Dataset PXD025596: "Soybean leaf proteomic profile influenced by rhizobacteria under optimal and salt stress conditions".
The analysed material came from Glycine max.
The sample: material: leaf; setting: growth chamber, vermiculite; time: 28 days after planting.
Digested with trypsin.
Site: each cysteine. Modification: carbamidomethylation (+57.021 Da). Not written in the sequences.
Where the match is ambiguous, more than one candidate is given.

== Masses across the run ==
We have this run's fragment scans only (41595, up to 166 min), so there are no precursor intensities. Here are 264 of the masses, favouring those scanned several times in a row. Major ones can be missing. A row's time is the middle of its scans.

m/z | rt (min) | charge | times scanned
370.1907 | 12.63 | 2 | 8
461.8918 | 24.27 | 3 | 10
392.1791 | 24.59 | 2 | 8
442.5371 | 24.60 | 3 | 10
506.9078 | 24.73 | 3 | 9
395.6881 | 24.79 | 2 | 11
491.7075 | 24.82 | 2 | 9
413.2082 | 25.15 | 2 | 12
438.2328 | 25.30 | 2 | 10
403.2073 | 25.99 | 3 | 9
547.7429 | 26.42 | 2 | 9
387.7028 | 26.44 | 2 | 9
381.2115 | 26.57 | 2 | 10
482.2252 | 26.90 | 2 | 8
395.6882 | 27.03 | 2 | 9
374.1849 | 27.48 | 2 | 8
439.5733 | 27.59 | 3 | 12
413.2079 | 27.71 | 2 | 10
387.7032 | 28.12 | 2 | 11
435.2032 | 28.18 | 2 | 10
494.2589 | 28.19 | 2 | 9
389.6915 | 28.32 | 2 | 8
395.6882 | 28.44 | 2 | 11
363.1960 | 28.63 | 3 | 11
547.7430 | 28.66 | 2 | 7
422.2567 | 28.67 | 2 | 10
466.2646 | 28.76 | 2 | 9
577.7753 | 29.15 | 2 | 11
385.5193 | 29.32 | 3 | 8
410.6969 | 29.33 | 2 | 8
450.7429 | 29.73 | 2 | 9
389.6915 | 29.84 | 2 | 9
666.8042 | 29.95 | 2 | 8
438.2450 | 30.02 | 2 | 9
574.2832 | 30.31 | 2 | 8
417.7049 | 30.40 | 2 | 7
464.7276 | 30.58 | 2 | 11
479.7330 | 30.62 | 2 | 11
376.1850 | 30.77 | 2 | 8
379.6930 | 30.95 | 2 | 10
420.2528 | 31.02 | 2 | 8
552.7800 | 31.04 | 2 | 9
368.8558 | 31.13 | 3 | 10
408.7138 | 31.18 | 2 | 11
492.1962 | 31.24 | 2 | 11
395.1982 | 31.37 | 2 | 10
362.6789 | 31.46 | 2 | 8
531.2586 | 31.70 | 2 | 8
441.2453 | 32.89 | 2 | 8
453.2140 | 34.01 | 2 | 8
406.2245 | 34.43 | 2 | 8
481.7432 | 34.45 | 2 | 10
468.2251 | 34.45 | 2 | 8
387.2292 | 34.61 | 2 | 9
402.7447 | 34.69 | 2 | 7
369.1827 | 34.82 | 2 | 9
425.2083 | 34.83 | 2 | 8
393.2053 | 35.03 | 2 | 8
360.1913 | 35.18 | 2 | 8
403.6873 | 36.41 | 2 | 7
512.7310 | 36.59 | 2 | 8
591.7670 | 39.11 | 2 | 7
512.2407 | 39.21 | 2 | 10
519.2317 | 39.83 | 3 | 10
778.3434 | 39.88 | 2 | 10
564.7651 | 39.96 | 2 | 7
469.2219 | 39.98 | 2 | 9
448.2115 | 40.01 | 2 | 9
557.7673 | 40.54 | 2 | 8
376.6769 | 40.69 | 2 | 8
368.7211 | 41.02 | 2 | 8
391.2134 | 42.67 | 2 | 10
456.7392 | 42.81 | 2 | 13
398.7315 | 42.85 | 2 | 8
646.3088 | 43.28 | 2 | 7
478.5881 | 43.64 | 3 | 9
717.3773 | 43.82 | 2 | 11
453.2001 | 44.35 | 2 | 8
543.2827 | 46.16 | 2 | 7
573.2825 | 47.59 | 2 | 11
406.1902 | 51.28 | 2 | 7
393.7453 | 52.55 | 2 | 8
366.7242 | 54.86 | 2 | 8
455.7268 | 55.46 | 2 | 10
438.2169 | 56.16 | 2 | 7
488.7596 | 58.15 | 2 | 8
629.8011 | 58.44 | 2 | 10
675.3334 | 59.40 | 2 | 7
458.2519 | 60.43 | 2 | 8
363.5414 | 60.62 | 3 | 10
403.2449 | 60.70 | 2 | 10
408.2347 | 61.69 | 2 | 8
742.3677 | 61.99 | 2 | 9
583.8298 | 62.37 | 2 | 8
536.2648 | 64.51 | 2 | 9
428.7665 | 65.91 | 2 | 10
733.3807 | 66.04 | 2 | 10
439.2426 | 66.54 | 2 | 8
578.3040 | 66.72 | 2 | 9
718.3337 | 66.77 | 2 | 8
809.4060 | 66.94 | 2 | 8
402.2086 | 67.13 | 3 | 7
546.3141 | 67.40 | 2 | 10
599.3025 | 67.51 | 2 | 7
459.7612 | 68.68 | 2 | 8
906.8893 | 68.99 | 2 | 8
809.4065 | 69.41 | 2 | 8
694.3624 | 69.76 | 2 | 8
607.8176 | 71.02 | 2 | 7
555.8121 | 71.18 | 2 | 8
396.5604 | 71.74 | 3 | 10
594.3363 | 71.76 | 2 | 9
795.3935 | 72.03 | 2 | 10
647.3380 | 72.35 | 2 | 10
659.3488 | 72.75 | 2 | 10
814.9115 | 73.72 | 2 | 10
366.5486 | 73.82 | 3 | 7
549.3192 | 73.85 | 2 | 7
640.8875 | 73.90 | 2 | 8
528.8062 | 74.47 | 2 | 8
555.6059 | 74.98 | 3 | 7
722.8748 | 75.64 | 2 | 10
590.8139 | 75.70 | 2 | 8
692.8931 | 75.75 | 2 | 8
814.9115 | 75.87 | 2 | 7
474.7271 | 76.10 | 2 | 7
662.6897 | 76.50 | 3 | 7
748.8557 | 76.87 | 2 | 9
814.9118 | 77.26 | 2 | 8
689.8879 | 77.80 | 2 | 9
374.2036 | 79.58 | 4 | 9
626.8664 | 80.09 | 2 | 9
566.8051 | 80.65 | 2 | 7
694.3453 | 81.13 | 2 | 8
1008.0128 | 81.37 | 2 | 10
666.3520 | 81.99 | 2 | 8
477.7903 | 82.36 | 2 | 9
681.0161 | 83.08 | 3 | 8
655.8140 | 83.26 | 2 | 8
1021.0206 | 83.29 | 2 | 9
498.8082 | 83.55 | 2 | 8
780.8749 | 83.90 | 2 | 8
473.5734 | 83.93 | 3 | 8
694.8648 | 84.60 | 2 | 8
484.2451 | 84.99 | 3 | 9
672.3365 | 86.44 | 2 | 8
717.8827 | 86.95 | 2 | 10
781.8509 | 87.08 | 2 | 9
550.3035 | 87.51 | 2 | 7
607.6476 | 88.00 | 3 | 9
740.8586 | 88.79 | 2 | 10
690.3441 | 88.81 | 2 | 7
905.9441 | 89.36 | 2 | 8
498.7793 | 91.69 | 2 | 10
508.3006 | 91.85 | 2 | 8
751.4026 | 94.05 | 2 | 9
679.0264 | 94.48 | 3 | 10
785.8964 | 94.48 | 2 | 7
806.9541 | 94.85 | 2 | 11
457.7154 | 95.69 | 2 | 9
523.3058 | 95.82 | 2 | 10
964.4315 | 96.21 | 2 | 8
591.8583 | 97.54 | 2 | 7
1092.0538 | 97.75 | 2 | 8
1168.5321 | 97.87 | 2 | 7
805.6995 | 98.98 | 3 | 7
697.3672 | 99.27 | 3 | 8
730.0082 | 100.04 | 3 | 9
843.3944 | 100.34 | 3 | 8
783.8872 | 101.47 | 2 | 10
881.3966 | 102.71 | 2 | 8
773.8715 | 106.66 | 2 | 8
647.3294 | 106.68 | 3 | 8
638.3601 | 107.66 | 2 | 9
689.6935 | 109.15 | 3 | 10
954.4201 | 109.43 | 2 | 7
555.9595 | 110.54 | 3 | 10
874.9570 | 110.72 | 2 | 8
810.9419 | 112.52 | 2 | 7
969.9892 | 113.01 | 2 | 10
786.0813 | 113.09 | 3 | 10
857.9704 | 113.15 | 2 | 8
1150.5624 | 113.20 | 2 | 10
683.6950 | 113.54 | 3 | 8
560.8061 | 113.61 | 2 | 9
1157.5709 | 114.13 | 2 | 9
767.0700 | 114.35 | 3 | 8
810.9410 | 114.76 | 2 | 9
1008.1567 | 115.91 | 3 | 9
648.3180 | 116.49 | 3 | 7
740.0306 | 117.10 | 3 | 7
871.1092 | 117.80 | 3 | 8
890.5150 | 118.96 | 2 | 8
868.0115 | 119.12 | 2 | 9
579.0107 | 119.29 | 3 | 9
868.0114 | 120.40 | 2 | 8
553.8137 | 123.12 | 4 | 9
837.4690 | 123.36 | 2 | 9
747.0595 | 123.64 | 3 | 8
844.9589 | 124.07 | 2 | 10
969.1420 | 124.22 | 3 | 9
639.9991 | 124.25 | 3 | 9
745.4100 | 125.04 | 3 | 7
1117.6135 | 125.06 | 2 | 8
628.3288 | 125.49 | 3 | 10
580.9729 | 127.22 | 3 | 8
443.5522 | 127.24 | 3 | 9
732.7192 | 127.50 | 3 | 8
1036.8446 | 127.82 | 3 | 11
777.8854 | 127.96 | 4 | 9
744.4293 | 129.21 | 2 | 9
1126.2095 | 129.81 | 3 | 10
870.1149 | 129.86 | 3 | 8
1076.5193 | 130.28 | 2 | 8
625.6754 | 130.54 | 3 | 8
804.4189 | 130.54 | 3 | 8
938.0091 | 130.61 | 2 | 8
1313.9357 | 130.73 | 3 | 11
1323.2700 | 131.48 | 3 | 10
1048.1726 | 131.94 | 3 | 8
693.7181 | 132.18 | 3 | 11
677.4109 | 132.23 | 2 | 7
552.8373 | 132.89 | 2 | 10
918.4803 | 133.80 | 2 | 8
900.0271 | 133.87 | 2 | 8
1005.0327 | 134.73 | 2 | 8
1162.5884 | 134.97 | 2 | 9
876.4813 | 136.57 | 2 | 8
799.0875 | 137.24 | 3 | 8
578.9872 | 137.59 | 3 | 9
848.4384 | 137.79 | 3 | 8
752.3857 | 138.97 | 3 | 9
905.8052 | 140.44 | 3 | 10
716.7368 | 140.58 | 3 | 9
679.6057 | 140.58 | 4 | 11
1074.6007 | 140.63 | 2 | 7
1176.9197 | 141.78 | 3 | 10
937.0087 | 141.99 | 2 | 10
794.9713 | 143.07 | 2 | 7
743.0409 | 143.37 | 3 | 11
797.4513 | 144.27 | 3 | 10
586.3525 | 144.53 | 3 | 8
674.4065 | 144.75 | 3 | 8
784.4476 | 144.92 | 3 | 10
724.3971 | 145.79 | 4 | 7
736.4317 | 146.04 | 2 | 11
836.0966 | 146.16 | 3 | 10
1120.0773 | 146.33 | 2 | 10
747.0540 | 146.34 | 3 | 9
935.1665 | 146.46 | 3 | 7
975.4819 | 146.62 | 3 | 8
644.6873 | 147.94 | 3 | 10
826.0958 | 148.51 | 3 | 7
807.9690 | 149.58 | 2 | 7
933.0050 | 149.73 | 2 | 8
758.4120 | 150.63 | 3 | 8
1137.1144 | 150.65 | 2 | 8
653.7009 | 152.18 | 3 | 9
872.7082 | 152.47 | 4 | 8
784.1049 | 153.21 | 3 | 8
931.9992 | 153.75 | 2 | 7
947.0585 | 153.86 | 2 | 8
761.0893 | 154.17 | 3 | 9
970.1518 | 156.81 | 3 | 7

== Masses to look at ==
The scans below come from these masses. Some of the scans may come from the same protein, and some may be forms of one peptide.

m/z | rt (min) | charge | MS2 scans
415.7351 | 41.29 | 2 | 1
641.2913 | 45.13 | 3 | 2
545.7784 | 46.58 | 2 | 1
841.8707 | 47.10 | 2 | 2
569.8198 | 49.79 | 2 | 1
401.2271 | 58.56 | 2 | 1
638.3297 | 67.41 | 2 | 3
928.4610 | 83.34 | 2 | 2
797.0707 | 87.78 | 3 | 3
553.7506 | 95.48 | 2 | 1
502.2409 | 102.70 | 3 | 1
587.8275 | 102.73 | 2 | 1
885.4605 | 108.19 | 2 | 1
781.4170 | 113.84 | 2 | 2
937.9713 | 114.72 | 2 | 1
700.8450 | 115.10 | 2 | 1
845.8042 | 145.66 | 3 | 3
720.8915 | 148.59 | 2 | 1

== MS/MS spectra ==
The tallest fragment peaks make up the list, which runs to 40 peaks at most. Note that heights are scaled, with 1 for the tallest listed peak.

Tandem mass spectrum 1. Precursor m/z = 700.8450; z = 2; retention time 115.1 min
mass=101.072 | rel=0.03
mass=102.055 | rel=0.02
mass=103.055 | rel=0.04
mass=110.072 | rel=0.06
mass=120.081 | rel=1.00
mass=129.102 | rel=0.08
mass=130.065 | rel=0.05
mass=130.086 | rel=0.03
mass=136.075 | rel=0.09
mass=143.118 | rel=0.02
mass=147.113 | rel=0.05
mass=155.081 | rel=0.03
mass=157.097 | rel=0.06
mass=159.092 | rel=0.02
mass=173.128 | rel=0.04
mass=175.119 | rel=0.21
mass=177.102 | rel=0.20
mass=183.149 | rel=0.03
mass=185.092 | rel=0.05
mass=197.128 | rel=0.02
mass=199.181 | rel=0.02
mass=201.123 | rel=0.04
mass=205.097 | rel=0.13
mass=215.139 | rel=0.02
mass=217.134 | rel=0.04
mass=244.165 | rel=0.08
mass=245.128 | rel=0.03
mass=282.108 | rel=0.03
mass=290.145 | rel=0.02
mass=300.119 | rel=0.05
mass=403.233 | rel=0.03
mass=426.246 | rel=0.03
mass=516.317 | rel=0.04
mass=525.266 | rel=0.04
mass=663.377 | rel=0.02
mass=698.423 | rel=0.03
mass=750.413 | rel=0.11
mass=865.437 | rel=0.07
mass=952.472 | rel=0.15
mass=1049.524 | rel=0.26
Peak labels: 175.119 (y1) | 290.145 (y2) | 403.233 (y3) | 516.317 (y4) | 663.377 (y5) | 750.413 (y6) | 865.437 (y7) | 952.472 (y8) | 1049.524 (y9) | 525.266 (y9++) | 205.097 (b2) | 177.102 (a2) | 157.097 (internal PS-CO) | 185.092 (internal PS) | 217.134 (internal FP-CO) | 245.128 (internal FP) | 282.108 (internal PSD-H2O) | 300.119 (internal PSD) | 120.081 (F immonium)
Candidate peptides:
1. GFFPSDSFLLDR (very strong)
From: Proline iminopeptidase (LOC100793450, I1ME45)

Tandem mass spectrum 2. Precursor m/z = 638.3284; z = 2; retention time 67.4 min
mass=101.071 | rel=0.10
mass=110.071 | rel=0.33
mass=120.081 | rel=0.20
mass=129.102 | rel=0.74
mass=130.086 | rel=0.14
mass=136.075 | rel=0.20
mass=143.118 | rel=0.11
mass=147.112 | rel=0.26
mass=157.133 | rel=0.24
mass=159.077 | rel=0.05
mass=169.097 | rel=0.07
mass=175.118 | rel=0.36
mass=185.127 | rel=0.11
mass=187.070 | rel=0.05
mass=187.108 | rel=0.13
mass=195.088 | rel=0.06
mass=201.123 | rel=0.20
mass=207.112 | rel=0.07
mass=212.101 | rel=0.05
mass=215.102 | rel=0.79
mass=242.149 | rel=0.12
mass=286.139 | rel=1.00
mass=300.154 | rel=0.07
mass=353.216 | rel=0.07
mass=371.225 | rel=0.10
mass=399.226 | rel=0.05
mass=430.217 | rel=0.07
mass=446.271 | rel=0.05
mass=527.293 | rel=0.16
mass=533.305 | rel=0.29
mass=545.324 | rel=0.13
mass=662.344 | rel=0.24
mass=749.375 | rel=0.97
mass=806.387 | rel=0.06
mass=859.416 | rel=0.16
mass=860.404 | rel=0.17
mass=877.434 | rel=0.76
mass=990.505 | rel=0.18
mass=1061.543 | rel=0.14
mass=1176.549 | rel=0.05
Peak labels: 175.118 (y1) | 446.271 (y4) | 533.305 (y5) | 662.344 (y6) | 749.375 (y7) | 877.434 (y8) | 215.102 (b2) | 286.139 (b3) | 399.226 (b4) | 859.416 (y8-H2O) | 860.404 (y8-NH3) | 430.217 (y8-H2O++) | 187.108 (a2) | 371.225 (a4) | 157.133 (internal AL-CO) | 159.077 (internal SA) | 185.127 (internal AL) | 187.070 (internal DA) | 242.149 (internal LQ) | 300.154 (internal DAL) | 101.071 (Q immonium)
Candidate peptides:
1. VDALQSESSALR (very strong)
From: At4g15545-like C-terminal domain-containing protein (LOC100776071, I1MFA1)

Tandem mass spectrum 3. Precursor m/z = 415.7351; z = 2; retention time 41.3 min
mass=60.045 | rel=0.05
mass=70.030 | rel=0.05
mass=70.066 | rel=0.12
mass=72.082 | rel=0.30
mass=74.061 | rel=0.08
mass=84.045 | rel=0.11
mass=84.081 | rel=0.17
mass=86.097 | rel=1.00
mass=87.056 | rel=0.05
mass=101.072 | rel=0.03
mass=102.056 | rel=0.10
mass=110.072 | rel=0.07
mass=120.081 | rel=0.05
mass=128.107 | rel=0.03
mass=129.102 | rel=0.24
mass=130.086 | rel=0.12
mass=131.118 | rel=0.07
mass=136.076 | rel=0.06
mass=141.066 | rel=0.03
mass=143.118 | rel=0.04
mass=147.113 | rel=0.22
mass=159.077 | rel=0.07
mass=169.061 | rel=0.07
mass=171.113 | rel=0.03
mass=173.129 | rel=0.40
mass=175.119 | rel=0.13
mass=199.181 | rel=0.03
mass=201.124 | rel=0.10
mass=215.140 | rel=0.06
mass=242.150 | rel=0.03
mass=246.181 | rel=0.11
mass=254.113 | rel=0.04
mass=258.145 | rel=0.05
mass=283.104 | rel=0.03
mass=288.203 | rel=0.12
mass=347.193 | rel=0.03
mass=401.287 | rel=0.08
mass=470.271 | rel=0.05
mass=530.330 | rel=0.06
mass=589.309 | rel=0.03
Peak labels: 147.113 (y1) | 347.193 (y3) | 589.309 (y5) | 242.150 (b2) | 129.102 (y1-H2O) | 130.086 (y1-NH3) | 258.145 (y2-H2O) | 84.045 (E-H2O immonium) | 84.081 (K-NH3 immonium) | 86.097 (L/I immonium) | 101.072 (Q immonium) | 102.056 (E immonium)
Candidate peptides:
1. LQEIAEK (moderate)
2. LQEAIEK (very weak)
From: RCK N-terminal domain-containing protein (LOC100798822, K7MU75), if the peptide is right

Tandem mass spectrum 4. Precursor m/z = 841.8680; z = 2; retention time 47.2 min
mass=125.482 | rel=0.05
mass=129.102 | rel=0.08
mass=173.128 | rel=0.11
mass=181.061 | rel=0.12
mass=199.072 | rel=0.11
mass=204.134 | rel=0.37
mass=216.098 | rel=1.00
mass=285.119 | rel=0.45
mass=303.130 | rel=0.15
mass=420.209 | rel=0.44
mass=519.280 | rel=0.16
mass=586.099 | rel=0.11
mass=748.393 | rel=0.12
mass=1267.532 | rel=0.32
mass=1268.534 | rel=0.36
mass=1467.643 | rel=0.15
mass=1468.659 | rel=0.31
Peak labels: 204.134 (y2) | 420.209 (y4) | 519.280 (y5) | 748.393 (y7) | 1267.532 (y12) | 1467.643 (y14) | 216.098 (b2) | 303.130 (b3) | 129.102 (y1-H2O) | 199.072 (b2-NH3) | 285.119 (b3-H2O) | 1268.534 (y12 M+1)
Candidate peptides:
1. SQSLDSSDDTQVSEGK (strong)
From: a variant or close relative of RCK N-terminal domain-containing protein (LOC100798822, K7MU75)

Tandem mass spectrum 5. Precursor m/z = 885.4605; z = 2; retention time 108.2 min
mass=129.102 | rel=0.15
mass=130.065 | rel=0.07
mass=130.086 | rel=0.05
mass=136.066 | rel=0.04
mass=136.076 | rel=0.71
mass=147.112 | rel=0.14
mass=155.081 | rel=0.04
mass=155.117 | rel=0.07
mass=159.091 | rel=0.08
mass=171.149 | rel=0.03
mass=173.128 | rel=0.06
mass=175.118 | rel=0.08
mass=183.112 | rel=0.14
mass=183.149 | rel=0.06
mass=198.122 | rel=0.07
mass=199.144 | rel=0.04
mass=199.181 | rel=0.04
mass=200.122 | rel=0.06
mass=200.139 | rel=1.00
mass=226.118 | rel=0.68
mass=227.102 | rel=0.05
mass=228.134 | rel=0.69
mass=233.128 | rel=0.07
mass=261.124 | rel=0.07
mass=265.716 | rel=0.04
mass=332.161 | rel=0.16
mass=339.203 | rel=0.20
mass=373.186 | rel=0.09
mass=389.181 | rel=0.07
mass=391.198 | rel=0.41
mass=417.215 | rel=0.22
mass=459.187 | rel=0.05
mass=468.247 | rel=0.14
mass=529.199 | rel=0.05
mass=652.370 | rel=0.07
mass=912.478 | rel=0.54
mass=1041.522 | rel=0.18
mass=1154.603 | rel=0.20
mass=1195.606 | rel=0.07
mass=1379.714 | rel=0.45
Peak labels: 147.112 (y1) | 652.370 (y6) | 912.478 (y8) | 1041.522 (y9) | 1154.603 (y10) | 1379.714 (y12) | 228.134 (b2) | 391.198 (b3) | 129.102 (y1-H2O) | 130.086 (y1-NH3) | 373.186 (b3-H2O) | 200.139 (a2) | 198.122 (internal PQ-CO) | 226.118 (internal PQ) | 227.102 (internal EP) | 233.128 (internal YP-CO) | 261.124 (internal YP) | 339.203 (internal PQI) | 389.181 (internal YPQ) | 136.076 (Y immonium)
Candidate peptides:
1. NLYPQIEPYSTGFLK (very strong)
From: Proline iminopeptidase (LOC100793450, I1ME45)

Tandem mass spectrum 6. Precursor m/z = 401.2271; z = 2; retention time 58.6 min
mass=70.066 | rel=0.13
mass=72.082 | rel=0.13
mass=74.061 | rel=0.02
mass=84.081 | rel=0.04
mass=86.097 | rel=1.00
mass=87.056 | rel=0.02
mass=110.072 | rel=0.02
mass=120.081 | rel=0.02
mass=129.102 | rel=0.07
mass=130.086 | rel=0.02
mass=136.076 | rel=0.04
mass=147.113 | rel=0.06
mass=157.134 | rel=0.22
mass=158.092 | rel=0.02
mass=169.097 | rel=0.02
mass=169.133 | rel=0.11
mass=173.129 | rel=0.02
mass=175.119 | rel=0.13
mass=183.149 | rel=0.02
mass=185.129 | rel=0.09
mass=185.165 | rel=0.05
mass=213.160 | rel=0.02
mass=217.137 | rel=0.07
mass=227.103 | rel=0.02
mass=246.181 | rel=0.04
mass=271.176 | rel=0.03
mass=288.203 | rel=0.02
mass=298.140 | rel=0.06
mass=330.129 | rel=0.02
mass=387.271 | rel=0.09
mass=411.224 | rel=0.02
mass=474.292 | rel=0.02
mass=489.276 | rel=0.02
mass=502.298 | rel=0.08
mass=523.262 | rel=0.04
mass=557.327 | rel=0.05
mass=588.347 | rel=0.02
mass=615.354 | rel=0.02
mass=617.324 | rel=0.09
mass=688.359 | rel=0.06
Peak labels: 175.119 (y1) | 288.203 (y2) | 387.271 (y3) | 502.298 (y4) | 617.324 (y5) | 688.359 (y6) | 185.129 (b2) | 158.092 (y1-NH3) | 271.176 (y2-NH3) | 157.134 (a2) | 185.165 (internal VL-CO) | 213.160 (internal VL) | 330.129 (internal DDV) | 72.082 (V immonium) | 86.097 (L/I immonium)
Candidate peptides:
1. LADDVLR (very strong)
From: Uncharacterized protein (LOC100801208, I1M6L0)

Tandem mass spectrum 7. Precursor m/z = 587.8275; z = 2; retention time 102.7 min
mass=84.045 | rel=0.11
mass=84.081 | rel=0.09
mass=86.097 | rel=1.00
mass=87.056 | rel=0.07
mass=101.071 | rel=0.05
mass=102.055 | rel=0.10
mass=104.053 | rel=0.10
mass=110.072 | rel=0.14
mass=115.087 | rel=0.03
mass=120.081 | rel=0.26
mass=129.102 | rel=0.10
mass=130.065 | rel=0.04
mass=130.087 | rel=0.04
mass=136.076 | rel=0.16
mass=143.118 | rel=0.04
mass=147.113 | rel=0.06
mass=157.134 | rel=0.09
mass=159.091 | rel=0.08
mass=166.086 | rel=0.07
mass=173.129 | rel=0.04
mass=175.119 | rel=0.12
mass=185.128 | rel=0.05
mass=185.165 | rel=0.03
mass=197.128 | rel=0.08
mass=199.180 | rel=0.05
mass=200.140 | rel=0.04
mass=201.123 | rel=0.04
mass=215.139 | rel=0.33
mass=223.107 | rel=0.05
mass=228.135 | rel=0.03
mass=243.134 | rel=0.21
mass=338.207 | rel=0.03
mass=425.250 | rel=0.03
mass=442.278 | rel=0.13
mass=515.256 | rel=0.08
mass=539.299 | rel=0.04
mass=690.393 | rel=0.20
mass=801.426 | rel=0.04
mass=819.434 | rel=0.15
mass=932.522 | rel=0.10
Peak labels: 175.119 (y1) | 442.278 (y4) | 690.393 (y6) | 819.434 (y7) | 932.522 (y8) | 243.134 (b2) | 425.250 (y4-NH3) | 801.426 (y7-H2O) | 338.207 (b3-H2O) | 102.055 (a1) | 215.139 (a2) | 84.045 (E-H2O immonium) | 86.097 (L/I immonium) | 120.081 (F immonium)
Candidate peptides:
1. ELLETFGPLR (very strong)
From: RRM domain-containing protein (LOC100793801, K7KYQ4)

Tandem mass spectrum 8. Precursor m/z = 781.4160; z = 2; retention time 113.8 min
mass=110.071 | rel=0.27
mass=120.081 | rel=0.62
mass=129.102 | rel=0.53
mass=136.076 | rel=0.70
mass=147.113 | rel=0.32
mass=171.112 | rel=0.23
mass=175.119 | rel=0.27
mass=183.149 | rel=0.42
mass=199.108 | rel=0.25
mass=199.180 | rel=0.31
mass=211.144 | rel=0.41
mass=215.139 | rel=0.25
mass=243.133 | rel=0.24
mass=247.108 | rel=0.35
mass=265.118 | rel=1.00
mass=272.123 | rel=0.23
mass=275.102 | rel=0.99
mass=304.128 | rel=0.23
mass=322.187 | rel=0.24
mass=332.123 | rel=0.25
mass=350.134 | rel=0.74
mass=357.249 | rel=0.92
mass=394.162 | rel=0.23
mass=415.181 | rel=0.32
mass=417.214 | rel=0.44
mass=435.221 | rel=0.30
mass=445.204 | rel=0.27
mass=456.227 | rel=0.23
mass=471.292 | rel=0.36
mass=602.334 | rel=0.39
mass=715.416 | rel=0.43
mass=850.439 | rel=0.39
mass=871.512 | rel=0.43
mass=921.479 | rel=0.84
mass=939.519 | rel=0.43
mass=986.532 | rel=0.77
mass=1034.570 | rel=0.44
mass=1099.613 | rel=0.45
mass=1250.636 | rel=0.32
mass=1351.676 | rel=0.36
Peak labels: 175.119 (y1) | 322.187 (y2) | 850.439 (y7) | 921.479 (y8) | 1034.570 (y9) | 1250.636 (y11) | 1351.676 (y12) | 211.144 (b2) | 417.214 (y7-NH3++) | 183.149 (a2) | 415.181 (internal PTSE) | 120.081 (F immonium)
Candidate peptides:
1. LPTSEIAATINEFR (very strong)
From: RCK N-terminal domain-containing protein (LOC100798822, K7MU75)
Probable co-eluting peptide: EYGLIDGVIMNPLK (2+, m/z 781.42): 147.113 (y1) | 350.134 (b3) | 357.249 (y3) | 471.292 (y4) | 602.334 (y5) | 715.416 (y6) | 871.512 (y8) | 986.532 (y9) | 1099.613 (y10)

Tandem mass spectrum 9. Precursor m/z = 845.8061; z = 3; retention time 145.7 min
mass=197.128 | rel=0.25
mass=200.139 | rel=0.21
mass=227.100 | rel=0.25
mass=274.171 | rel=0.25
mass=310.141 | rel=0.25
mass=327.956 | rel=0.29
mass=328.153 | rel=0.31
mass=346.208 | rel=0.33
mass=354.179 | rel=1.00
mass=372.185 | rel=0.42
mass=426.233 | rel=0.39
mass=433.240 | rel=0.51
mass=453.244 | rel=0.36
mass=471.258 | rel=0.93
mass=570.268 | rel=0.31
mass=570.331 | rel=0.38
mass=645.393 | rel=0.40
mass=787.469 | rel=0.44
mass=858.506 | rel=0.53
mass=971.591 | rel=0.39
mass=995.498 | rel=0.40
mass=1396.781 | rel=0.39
Peak labels: 346.208 (y3) | 433.240 (y4) | 645.393 (y6) | 787.469 (y8) | 858.506 (y9) | 971.591 (y10) | 372.185 (b5) | 471.258 (b6) | 570.331 (b7) | 200.139 (y2-H2O) | 354.179 (b5-H2O) | 453.244 (b6-H2O) | 197.128 (internal VP) | 310.141 (internal PET-H2O) | 328.153 (internal PET) | 426.233 (internal PSLQ)
Candidate peptides:
1. AGATAVVPETLEPSLQLAAAVLSQAK (strong)
From: RCK N-terminal domain-containing protein (LOC100798822, K7MU75)

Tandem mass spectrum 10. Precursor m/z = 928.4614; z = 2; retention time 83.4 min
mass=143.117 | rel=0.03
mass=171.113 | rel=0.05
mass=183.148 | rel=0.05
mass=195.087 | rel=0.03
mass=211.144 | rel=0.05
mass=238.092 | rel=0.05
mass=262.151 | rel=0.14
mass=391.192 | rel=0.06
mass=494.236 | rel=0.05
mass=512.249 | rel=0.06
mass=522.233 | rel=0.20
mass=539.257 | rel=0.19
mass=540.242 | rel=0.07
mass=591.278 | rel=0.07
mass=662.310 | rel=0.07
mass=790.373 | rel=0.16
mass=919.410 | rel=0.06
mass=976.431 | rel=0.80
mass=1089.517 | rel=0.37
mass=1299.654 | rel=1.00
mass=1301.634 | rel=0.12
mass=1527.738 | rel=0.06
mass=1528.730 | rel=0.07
Peak labels: 262.151 (y2) | 391.192 (y3) | 591.278 (y5) | 662.310 (y6) | 790.373 (y7) | 919.410 (y8) | 976.431 (y9) | 1089.517 (y10) | 1299.654 (y12) | 1527.738 (y15) | 171.113 (b2) | 539.257 (b7-H2O) | 540.242 (b7-NH3) | 143.117 (a2) | 183.148 (internal PL-CO) | 211.144 (internal PL) | 1528.730 (y15 M+1)
Candidate peptides:
1. GLGTGGNPLLGEQAAEESR (very strong)
From: Uncharacterized protein (LOC100801208, I1M6L0)

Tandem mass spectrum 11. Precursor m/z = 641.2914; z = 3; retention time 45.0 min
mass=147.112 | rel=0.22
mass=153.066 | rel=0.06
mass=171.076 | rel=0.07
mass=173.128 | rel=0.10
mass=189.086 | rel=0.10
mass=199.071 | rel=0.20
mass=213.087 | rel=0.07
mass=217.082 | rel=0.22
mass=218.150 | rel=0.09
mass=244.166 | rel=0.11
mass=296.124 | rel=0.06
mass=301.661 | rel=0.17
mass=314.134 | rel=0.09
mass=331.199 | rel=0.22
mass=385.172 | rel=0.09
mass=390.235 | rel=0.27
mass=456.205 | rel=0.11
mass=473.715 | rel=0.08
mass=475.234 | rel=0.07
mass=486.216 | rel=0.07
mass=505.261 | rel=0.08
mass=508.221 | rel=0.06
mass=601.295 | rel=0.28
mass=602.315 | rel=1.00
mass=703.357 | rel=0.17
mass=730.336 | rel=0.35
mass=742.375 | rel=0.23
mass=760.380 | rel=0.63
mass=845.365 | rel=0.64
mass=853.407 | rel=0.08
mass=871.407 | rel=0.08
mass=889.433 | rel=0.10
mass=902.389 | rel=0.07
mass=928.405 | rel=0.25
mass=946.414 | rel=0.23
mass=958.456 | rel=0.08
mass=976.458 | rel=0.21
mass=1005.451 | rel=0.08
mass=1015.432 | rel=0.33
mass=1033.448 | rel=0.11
Peak labels: 147.112 (y1) | 218.150 (y2) | 390.235 (y4) | 505.261 (y5) | 602.315 (y6) | 301.661 (y6++) | 703.357 (y7) | 760.380 (y8) | 889.433 (y9) | 976.458 (y10) | 601.295 (b5) | 730.336 (b6) | 845.365 (b7) | 946.414 (b8) | 473.715 (b8++) | 1033.448 (b9) | 742.375 (y8-H2O) | 871.407 (y9-H2O) | 958.456 (y10-H2O) | 928.405 (b8-H2O) | 1015.432 (b9-H2O) | 508.221 (b9-H2O++) | 173.128 (a2) | 1005.451 (a9) | 171.076 (internal TS-H2O) | 189.086 (internal TS) | 199.071 (internal DT-H2O) | 213.087 (internal PD) | 217.082 (internal DT) | 296.124 (internal TPD-H2O) | 314.134 (internal TPD) | 385.172 (internal EGTP)
Candidate peptides:
1. SLREDEDTSEGTPDTAAK (very strong)
From: At4g15545-like C-terminal domain-containing protein (LOC100776071, I1MFA1)

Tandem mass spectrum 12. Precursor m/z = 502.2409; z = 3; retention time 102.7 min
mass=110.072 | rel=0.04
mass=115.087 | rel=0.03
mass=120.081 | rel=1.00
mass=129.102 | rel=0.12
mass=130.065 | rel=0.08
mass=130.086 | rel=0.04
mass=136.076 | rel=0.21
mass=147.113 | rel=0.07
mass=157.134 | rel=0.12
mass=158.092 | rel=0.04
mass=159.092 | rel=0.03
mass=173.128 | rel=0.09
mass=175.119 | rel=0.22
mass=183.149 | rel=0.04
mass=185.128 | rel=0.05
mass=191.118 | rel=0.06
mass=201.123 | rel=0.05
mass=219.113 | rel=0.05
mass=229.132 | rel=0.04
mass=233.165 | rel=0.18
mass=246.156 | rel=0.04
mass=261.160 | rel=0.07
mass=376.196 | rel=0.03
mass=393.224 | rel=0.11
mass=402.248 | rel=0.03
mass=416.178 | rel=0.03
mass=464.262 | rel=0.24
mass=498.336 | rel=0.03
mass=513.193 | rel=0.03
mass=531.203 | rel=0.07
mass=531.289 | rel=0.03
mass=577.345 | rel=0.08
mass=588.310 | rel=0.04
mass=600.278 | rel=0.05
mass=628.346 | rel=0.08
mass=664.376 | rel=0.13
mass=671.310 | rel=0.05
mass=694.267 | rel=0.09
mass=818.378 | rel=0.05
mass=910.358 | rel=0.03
Peak labels: 175.119 (y1) | 246.156 (y2) | 393.224 (y3) | 464.262 (y4) | 577.345 (y5) | 664.376 (y6) | 416.178 (b4) | 531.203 (b5) | 694.267 (b6) | 158.092 (y1-NH3) | 229.132 (y2-NH3) | 376.196 (y3-NH3) | 513.193 (b5-H2O) | 910.358 (b8-H2O) | 157.134 (internal LA-CO) | 173.128 (internal SL-CO) | 185.128 (internal LA) | 191.118 (internal AF-CO) | 201.123 (internal SL) | 219.113 (internal AF) | 120.081 (F immonium) | 136.076 (Y immonium)
Candidate peptides:
1. KGDDDYFSLAFAR (very strong)
From: Proline iminopeptidase (LOC100793450, I1ME45)

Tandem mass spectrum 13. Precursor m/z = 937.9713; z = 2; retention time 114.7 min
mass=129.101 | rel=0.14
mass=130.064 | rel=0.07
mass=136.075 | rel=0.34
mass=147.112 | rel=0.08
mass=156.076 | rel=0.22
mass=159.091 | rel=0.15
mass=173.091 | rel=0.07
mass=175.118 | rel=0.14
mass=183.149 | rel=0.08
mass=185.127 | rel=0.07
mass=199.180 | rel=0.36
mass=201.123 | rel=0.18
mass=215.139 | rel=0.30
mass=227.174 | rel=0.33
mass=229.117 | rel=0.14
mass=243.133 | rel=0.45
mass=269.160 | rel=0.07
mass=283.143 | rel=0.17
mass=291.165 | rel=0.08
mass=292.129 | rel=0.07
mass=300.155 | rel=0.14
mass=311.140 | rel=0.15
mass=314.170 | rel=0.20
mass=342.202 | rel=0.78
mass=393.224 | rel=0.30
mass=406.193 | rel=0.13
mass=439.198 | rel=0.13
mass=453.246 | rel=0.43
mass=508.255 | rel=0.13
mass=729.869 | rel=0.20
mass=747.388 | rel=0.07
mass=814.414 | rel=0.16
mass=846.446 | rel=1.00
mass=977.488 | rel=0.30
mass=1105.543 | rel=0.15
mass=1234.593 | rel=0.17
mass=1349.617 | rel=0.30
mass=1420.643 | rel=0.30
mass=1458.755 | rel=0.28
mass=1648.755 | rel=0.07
Peak labels: 175.118 (y1) | 393.224 (y3) | 508.255 (y4) | 846.446 (y7) | 977.488 (y8) | 1105.543 (y9) | 1234.593 (y10) | 1349.617 (y11) | 1420.643 (y12) | 1648.755 (y14) | 227.174 (b2) | 342.202 (b3) | 199.180 (a2) | 185.127 (internal IA) | 201.123 (internal LD-CO) | 229.117 (internal LD) | 300.155 (internal DIA)
Candidate peptides:
1. LLDIADEQMPLQDAFR (very strong)
From: Uncharacterized protein (LOC100801208, I1M6L0)

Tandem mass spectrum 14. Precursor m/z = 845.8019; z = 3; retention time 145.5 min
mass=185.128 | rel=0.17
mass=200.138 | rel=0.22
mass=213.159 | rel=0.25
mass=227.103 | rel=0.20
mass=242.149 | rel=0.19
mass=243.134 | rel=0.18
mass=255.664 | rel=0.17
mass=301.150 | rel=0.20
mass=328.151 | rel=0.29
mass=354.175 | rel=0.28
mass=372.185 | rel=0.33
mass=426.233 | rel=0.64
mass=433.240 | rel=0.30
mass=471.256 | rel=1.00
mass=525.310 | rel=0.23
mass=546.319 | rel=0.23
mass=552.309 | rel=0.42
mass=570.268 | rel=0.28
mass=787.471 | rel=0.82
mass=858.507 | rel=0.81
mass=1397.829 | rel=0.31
The same precursor as scan 9 and at about the same time. Recurring here: that scan's b5, b6, y4, y8 and y9.
Peak labels: 433.240 (y4) | 546.319 (y5) | 787.471 (y8) | 858.507 (y9) | 301.150 (b4) | 372.185 (b5) | 471.256 (b6) | 200.138 (y2-H2O) | 354.175 (b5-H2O) | 552.309 (b7-H2O) | 185.128 (internal LA) | 213.159 (internal VL) | 227.103 (internal PE) | 242.149 (internal LQ) | 243.134 (internal LE) | 328.151 (internal PET) | 426.233 (internal PSLQ)
Candidate peptides:
1. AGATAVVPETLEPSLQLAAAVLSQAK (strong)
From: RCK N-terminal domain-containing protein (LOC100798822, K7MU75)

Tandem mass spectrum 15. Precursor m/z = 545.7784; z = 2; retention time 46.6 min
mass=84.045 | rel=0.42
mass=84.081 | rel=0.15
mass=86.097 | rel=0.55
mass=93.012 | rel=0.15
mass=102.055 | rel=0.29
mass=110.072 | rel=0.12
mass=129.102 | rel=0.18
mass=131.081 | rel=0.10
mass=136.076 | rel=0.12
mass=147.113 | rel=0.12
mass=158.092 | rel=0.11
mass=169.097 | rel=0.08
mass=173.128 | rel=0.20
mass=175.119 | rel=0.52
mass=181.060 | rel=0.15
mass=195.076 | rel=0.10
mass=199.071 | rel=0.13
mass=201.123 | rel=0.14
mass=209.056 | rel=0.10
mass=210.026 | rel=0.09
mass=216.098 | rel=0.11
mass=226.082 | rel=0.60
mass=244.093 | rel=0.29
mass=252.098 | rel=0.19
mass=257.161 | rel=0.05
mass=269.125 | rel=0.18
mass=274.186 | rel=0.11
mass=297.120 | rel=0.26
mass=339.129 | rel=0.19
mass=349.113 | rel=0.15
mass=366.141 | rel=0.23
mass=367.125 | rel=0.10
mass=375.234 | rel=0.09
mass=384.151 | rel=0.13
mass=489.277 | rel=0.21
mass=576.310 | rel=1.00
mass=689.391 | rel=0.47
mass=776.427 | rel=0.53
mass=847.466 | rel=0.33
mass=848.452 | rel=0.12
Peak labels: 175.119 (y1) | 274.186 (y2) | 375.234 (y3) | 489.277 (y4) | 576.310 (y5) | 689.391 (y6) | 776.427 (y7) | 847.466 (y8) | 244.093 (b2) | 158.092 (y1-NH3) | 257.161 (y2-NH3) | 226.082 (b2-H2O) | 297.120 (b3-H2O) | 384.151 (b4-H2O) | 102.055 (a1) | 216.098 (a2) | 173.128 (internal SL-CO) | 201.123 (internal SL) | 84.045 (E-H2O immonium) | 86.097 (L/I immonium)
Candidate peptides:
1. ENASLSNTVR (very strong)
From: At4g15545-like C-terminal domain-containing protein (LOC100776071, I1MFA1)

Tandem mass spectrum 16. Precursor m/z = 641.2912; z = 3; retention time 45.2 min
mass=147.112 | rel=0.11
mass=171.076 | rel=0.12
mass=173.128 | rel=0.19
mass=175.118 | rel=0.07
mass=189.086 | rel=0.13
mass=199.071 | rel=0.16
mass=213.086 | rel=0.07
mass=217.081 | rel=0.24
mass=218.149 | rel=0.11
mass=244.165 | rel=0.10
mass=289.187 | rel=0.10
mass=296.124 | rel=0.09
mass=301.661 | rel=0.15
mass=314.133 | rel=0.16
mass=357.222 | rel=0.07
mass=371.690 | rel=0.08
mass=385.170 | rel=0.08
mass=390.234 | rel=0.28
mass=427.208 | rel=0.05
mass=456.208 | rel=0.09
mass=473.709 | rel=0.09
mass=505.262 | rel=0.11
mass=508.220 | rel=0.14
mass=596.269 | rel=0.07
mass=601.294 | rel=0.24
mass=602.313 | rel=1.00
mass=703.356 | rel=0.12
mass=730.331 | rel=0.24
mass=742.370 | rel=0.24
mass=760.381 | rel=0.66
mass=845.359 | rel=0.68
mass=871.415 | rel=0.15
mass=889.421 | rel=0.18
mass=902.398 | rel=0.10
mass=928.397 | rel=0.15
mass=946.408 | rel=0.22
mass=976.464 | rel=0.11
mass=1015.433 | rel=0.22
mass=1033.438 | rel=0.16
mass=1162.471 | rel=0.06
Same precursor as scan 11 and at about the same time. The peaks in common include scan 11's y4, y5, y6, y6++, y7, y8, y9 and y10.
Peak labels: 147.112 (y1) | 218.149 (y2) | 289.187 (y3) | 390.234 (y4) | 505.262 (y5) | 602.313 (y6) | 301.661 (y6++) | 703.356 (y7) | 760.381 (y8) | 889.421 (y9) | 976.464 (y10) | 357.222 (b3) | 601.294 (b5) | 730.331 (b6) | 845.359 (b7) | 946.408 (b8) | 473.709 (b8++) | 1033.438 (b9) | 1162.471 (b10) | 742.370 (y8-H2O) | 371.690 (y8-H2O++) | 871.415 (y9-H2O) | 928.397 (b8-H2O) | 1015.433 (b9-H2O) | 508.220 (b9-H2O++) | 173.128 (a2) | 171.076 (internal TS-H2O) | 189.086 (internal TS) | 199.071 (internal DT-H2O) | 213.086 (internal PD) | 217.081 (internal DT) | 296.124 (internal TPD-H2O) | 314.133 (internal TPD) | 385.170 (internal EGTP) | 456.208 (internal PDTAA)
Candidate peptides:
1. SLREDEDTSEGTPDTAAK (very strong)
From: At4g15545-like C-terminal domain-containing protein (LOC100776071, I1MFA1)

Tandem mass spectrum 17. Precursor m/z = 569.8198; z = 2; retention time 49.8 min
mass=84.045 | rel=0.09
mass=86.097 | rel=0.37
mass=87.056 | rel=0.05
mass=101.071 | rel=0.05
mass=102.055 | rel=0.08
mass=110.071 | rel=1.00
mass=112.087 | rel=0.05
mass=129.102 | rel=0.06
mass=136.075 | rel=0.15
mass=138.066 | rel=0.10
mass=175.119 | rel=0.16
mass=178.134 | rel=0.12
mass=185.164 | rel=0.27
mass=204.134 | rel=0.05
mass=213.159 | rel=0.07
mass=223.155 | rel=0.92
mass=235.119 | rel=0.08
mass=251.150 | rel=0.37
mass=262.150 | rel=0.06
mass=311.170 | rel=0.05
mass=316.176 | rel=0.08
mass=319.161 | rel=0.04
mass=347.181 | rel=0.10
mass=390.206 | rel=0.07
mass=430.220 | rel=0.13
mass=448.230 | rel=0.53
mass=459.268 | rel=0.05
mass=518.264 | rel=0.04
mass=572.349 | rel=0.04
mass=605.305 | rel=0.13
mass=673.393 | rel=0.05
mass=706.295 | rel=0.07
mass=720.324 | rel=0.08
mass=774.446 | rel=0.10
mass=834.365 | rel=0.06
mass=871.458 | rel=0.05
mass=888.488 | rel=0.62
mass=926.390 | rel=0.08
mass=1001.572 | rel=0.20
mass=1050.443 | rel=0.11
Peak labels: 175.119 (y1) | 459.268 (y4) | 572.349 (y5) | 673.393 (y6) | 774.446 (y7) | 888.488 (y8) | 1001.572 (y9) | 251.150 (b2) | 871.458 (y8-NH3) | 347.181 (b3-H2O) | 448.230 (b4-H2O) | 223.155 (a2) | 185.164 (internal IV-CO) | 213.159 (internal IV) | 84.045 (Q-NH3 immonium) | 86.097 (L/I immonium) | 87.056 (N immonium) | 101.071 (Q immonium) | 110.071 (H immonium) | 112.087 (R-NH3 immonium)
Candidate peptides:
1. HINTTIVQGR (very strong)
From: Proline iminopeptidase (LOC100793450, I1ME45)

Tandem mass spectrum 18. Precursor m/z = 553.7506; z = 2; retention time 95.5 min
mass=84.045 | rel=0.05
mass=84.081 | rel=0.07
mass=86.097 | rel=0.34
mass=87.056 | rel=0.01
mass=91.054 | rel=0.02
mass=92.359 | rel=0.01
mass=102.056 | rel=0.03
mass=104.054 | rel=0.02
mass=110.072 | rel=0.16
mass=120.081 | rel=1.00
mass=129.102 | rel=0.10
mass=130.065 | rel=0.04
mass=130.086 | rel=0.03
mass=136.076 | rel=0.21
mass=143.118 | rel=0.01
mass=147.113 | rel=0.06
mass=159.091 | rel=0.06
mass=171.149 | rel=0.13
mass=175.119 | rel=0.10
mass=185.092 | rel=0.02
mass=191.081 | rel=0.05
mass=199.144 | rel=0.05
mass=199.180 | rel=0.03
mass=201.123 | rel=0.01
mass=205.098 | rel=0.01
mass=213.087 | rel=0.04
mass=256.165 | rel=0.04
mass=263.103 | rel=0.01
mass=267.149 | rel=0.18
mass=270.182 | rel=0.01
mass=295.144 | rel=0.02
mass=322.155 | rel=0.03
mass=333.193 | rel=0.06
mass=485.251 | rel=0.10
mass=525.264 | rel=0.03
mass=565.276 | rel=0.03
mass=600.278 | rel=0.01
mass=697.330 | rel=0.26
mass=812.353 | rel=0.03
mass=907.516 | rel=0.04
Peak labels: 175.119 (y1) | 485.251 (y3) | 600.278 (y4) | 697.330 (y5) | 812.353 (y6) | 295.144 (b2) | 267.149 (a2) | 185.092 (internal DP-CO) | 213.087 (internal DP) | 263.103 (internal FD) | 120.081 (F immonium) | 136.076 (Y immonium)
Candidate peptides:
1. FFDPDFYR (very strong)
From: Proline iminopeptidase (LOC100793450, I1ME45)

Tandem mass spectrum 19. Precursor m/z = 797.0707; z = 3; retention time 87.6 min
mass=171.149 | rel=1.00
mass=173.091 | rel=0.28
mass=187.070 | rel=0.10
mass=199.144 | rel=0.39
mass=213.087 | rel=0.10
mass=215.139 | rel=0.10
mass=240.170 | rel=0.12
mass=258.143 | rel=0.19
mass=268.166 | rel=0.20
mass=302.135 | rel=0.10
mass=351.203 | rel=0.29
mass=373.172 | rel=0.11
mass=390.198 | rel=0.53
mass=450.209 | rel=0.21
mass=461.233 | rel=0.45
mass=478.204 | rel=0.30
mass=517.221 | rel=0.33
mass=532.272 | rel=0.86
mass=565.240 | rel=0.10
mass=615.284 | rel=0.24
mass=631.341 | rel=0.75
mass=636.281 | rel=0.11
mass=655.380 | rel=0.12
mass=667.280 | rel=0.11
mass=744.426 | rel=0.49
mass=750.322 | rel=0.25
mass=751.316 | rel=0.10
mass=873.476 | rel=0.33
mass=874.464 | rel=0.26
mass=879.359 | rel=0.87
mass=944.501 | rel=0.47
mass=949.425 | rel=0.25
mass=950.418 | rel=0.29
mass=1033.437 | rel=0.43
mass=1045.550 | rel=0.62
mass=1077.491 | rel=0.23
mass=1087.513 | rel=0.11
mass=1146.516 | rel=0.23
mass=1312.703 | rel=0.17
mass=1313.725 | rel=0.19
Peak labels: 390.198 (y3) | 461.233 (y4) | 532.272 (y5) | 631.341 (y6) | 744.426 (y7) | 873.476 (y8) | 944.501 (y9) | 1045.550 (y10) | 1312.703 (y13) | 199.144 (b2) | 1077.491 (b11) | 258.143 (y2-H2O) | 373.172 (y3-NH3) | 1087.513 (y22-NH3++) | 171.149 (a2) | 173.091 (internal TA) | 187.070 (internal DA) | 213.087 (internal PD) | 215.139 (internal IT) | 268.166 (internal PGI) | 302.135 (internal TAE) | 478.204 (internal PDAGH) | 565.240 (internal PDAGHS)
Candidate peptides:
1. VVPDAGHSANEPGITAELVAANEK (strong)
From: Proline iminopeptidase (LOC100793450, I1ME45)

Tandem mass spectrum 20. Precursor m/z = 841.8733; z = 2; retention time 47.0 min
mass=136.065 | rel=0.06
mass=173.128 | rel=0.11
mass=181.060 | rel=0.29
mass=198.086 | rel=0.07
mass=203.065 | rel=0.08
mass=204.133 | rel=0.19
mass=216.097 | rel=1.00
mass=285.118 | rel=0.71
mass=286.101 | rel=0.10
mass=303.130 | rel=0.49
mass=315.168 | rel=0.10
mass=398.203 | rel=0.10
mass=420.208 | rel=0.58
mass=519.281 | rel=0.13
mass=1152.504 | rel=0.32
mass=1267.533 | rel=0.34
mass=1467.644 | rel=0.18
Same precursor as scan 4 and at about the same time. Recurring here: scan 4's b2, b3, y2, y4, y5, y12 and y14.
Peak labels: 204.133 (y2) | 420.208 (y4) | 519.281 (y5) | 1152.504 (y11) | 1267.533 (y12) | 1467.644 (y14) | 216.097 (b2) | 303.130 (b3) | 315.168 (y3-H2O) | 198.086 (b2-H2O) | 285.118 (b3-H2O) | 286.101 (b3-NH3) | 398.203 (b4-H2O) | 203.065 (internal DS)
Candidate peptides:
1. SQSLDSSDDTQVSEGK (strong)
From: a variant or close relative of RCK N-terminal domain-containing protein (LOC100798822, K7MU75)

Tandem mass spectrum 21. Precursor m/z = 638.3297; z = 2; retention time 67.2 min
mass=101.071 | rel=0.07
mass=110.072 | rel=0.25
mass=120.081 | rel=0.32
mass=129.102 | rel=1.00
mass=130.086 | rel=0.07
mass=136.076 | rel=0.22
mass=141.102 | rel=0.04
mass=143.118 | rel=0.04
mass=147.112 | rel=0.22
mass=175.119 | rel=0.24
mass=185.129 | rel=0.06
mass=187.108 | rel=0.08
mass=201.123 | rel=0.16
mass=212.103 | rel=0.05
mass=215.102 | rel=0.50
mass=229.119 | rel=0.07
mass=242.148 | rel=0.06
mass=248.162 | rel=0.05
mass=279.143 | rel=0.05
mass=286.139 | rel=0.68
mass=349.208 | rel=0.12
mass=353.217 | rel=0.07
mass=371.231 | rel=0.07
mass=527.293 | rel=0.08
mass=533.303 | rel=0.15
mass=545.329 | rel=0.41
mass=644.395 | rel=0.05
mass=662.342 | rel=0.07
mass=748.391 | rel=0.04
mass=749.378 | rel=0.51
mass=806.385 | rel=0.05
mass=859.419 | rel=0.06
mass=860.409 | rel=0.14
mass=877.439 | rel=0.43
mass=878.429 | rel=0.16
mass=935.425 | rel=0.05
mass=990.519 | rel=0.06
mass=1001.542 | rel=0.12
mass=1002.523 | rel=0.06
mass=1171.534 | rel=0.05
Same precursor as scan 2 and at about the same time. The peaks in common include scan 2's b2, b3, y1, y5, y6, y7 and y8.
Peak labels: 175.119 (y1) | 533.303 (y5) | 662.342 (y6) | 749.378 (y7) | 877.439 (y8) | 990.519 (y9) | 215.102 (b2) | 286.139 (b3) | 859.419 (y8-H2O) | 860.409 (y8-NH3) | 187.108 (a2) | 185.129 (internal AL) | 242.148 (internal LQ) | 101.071 (Q immonium)
Candidate peptides:
1. VDALQSESSALR (very strong)
From: At4g15545-like C-terminal domain-containing protein (LOC100776071, I1MFA1)

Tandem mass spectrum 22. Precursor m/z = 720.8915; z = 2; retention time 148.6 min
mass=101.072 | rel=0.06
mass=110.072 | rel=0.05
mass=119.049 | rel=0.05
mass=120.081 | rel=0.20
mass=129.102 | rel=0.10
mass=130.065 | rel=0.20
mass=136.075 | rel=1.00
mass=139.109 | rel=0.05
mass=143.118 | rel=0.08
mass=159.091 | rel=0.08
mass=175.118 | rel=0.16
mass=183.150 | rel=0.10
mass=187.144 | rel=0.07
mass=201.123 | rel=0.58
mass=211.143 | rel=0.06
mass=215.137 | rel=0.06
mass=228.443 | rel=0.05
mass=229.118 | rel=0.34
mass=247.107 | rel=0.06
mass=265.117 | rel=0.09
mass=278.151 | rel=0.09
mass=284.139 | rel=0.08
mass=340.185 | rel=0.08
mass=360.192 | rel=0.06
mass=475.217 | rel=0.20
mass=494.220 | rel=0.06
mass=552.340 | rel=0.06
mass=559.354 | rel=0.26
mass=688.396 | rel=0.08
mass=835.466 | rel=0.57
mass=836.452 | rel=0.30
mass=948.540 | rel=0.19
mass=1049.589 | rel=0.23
Peak labels: 175.118 (y1) | 559.354 (y5) | 688.396 (y6) | 835.466 (y7) | 948.540 (y8) | 1049.589 (y9) | 229.118 (b2) | 475.217 (b4-H2O) | 201.123 (a2) | 187.144 (internal TI-CO) | 215.137 (internal TI) | 247.107 (internal YT-H2O) | 265.117 (internal YT) | 120.081 (F immonium) | 136.075 (Y immonium)
Candidate peptides:
1. DLYTIFEGLITR (very strong)
From: At4g15545-like C-terminal domain-containing protein (LOC100776071, I1MFA1)

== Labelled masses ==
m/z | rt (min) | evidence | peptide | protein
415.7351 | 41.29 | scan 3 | LQEIAEK (uncertain) | RCK N-terminal domain-containing protein (K7MU75), if the peptide is right
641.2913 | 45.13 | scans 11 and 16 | SLREDEDTSEGTPDTAAK | At4g15545-like C-terminal domain-containing protein (I1MFA1)
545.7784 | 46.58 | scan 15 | ENASLSNTVR | At4g15545-like C-terminal domain-containing protein (I1MFA1)
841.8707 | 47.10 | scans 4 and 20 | SQSLDSSDDTQVSEGK | a variant or close relative of RCK N-terminal domain-containing protein (K7MU75)
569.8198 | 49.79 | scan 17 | HINTTIVQGR | Proline iminopeptidase (I1ME45)
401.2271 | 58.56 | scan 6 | LADDVLR | Uncharacterized protein (I1M6L0)
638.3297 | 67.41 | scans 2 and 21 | VDALQSESSALR | At4g15545-like C-terminal domain-containing protein (I1MFA1)
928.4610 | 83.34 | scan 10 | GLGTGGNPLLGEQAAEESR | Uncharacterized protein (I1M6L0)
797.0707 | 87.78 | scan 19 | VVPDAGHSANEPGITAELVAANEK | Proline iminopeptidase (I1ME45)
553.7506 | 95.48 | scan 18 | FFDPDFYR | Proline iminopeptidase (I1ME45)
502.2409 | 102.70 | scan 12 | KGDDDYFSLAFAR | Proline iminopeptidase (I1ME45)
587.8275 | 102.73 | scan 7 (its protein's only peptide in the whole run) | ELLETFGPLR | RRM domain-containing protein (K7KYQ4) (rests on one peptide)
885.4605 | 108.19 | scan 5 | NLYPQIEPYSTGFLK | Proline iminopeptidase (I1ME45)
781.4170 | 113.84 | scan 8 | LPTSEIAATINEFR | RCK N-terminal domain-containing protein (K7MU75)
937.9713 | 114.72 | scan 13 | LLDIADEQMPLQDAFR | Uncharacterized protein (I1M6L0)
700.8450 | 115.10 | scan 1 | GFFPSDSFLLDR | Proline iminopeptidase (I1ME45)
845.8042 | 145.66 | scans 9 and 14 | AGATAVVPETLEPSLQLAAAVLSQAK | RCK N-terminal domain-containing protein (K7MU75)
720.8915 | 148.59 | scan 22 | DLYTIFEGLITR | At4g15545-like C-terminal domain-containing protein (I1MFA1)

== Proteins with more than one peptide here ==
- Scans 1, 5, 12, 17, 18 and 19: 6 peptides of Proline iminopeptidase (LOC100793450, I1ME45). These scans cover residues 73-87, 125-132, 286-298, 308-319, 325-334 and 358-381 of its 391 residues.
- Scans 2, 11, 15, 16, 21 and 22: 4 peptides of At4g15545-like C-terminal domain-containing protein (LOC100776071, I1MFA1). These scans cover residues 44-55, 99-108, 127-144 and 318-329 of its 332 residues.
- Scans 4, 8, 9, 14 and 20: 3 peptides of RCK N-terminal domain-containing protein (LOC100798822, K7MU75) or of its close relatives. Scan 3 may belong here too.
- Scans 6, 10 and 13: 3 peptides of Uncharacterized protein (LOC100801208, I1M6L0). These scans cover residues 120-138 and 221-243 of its 418 residues.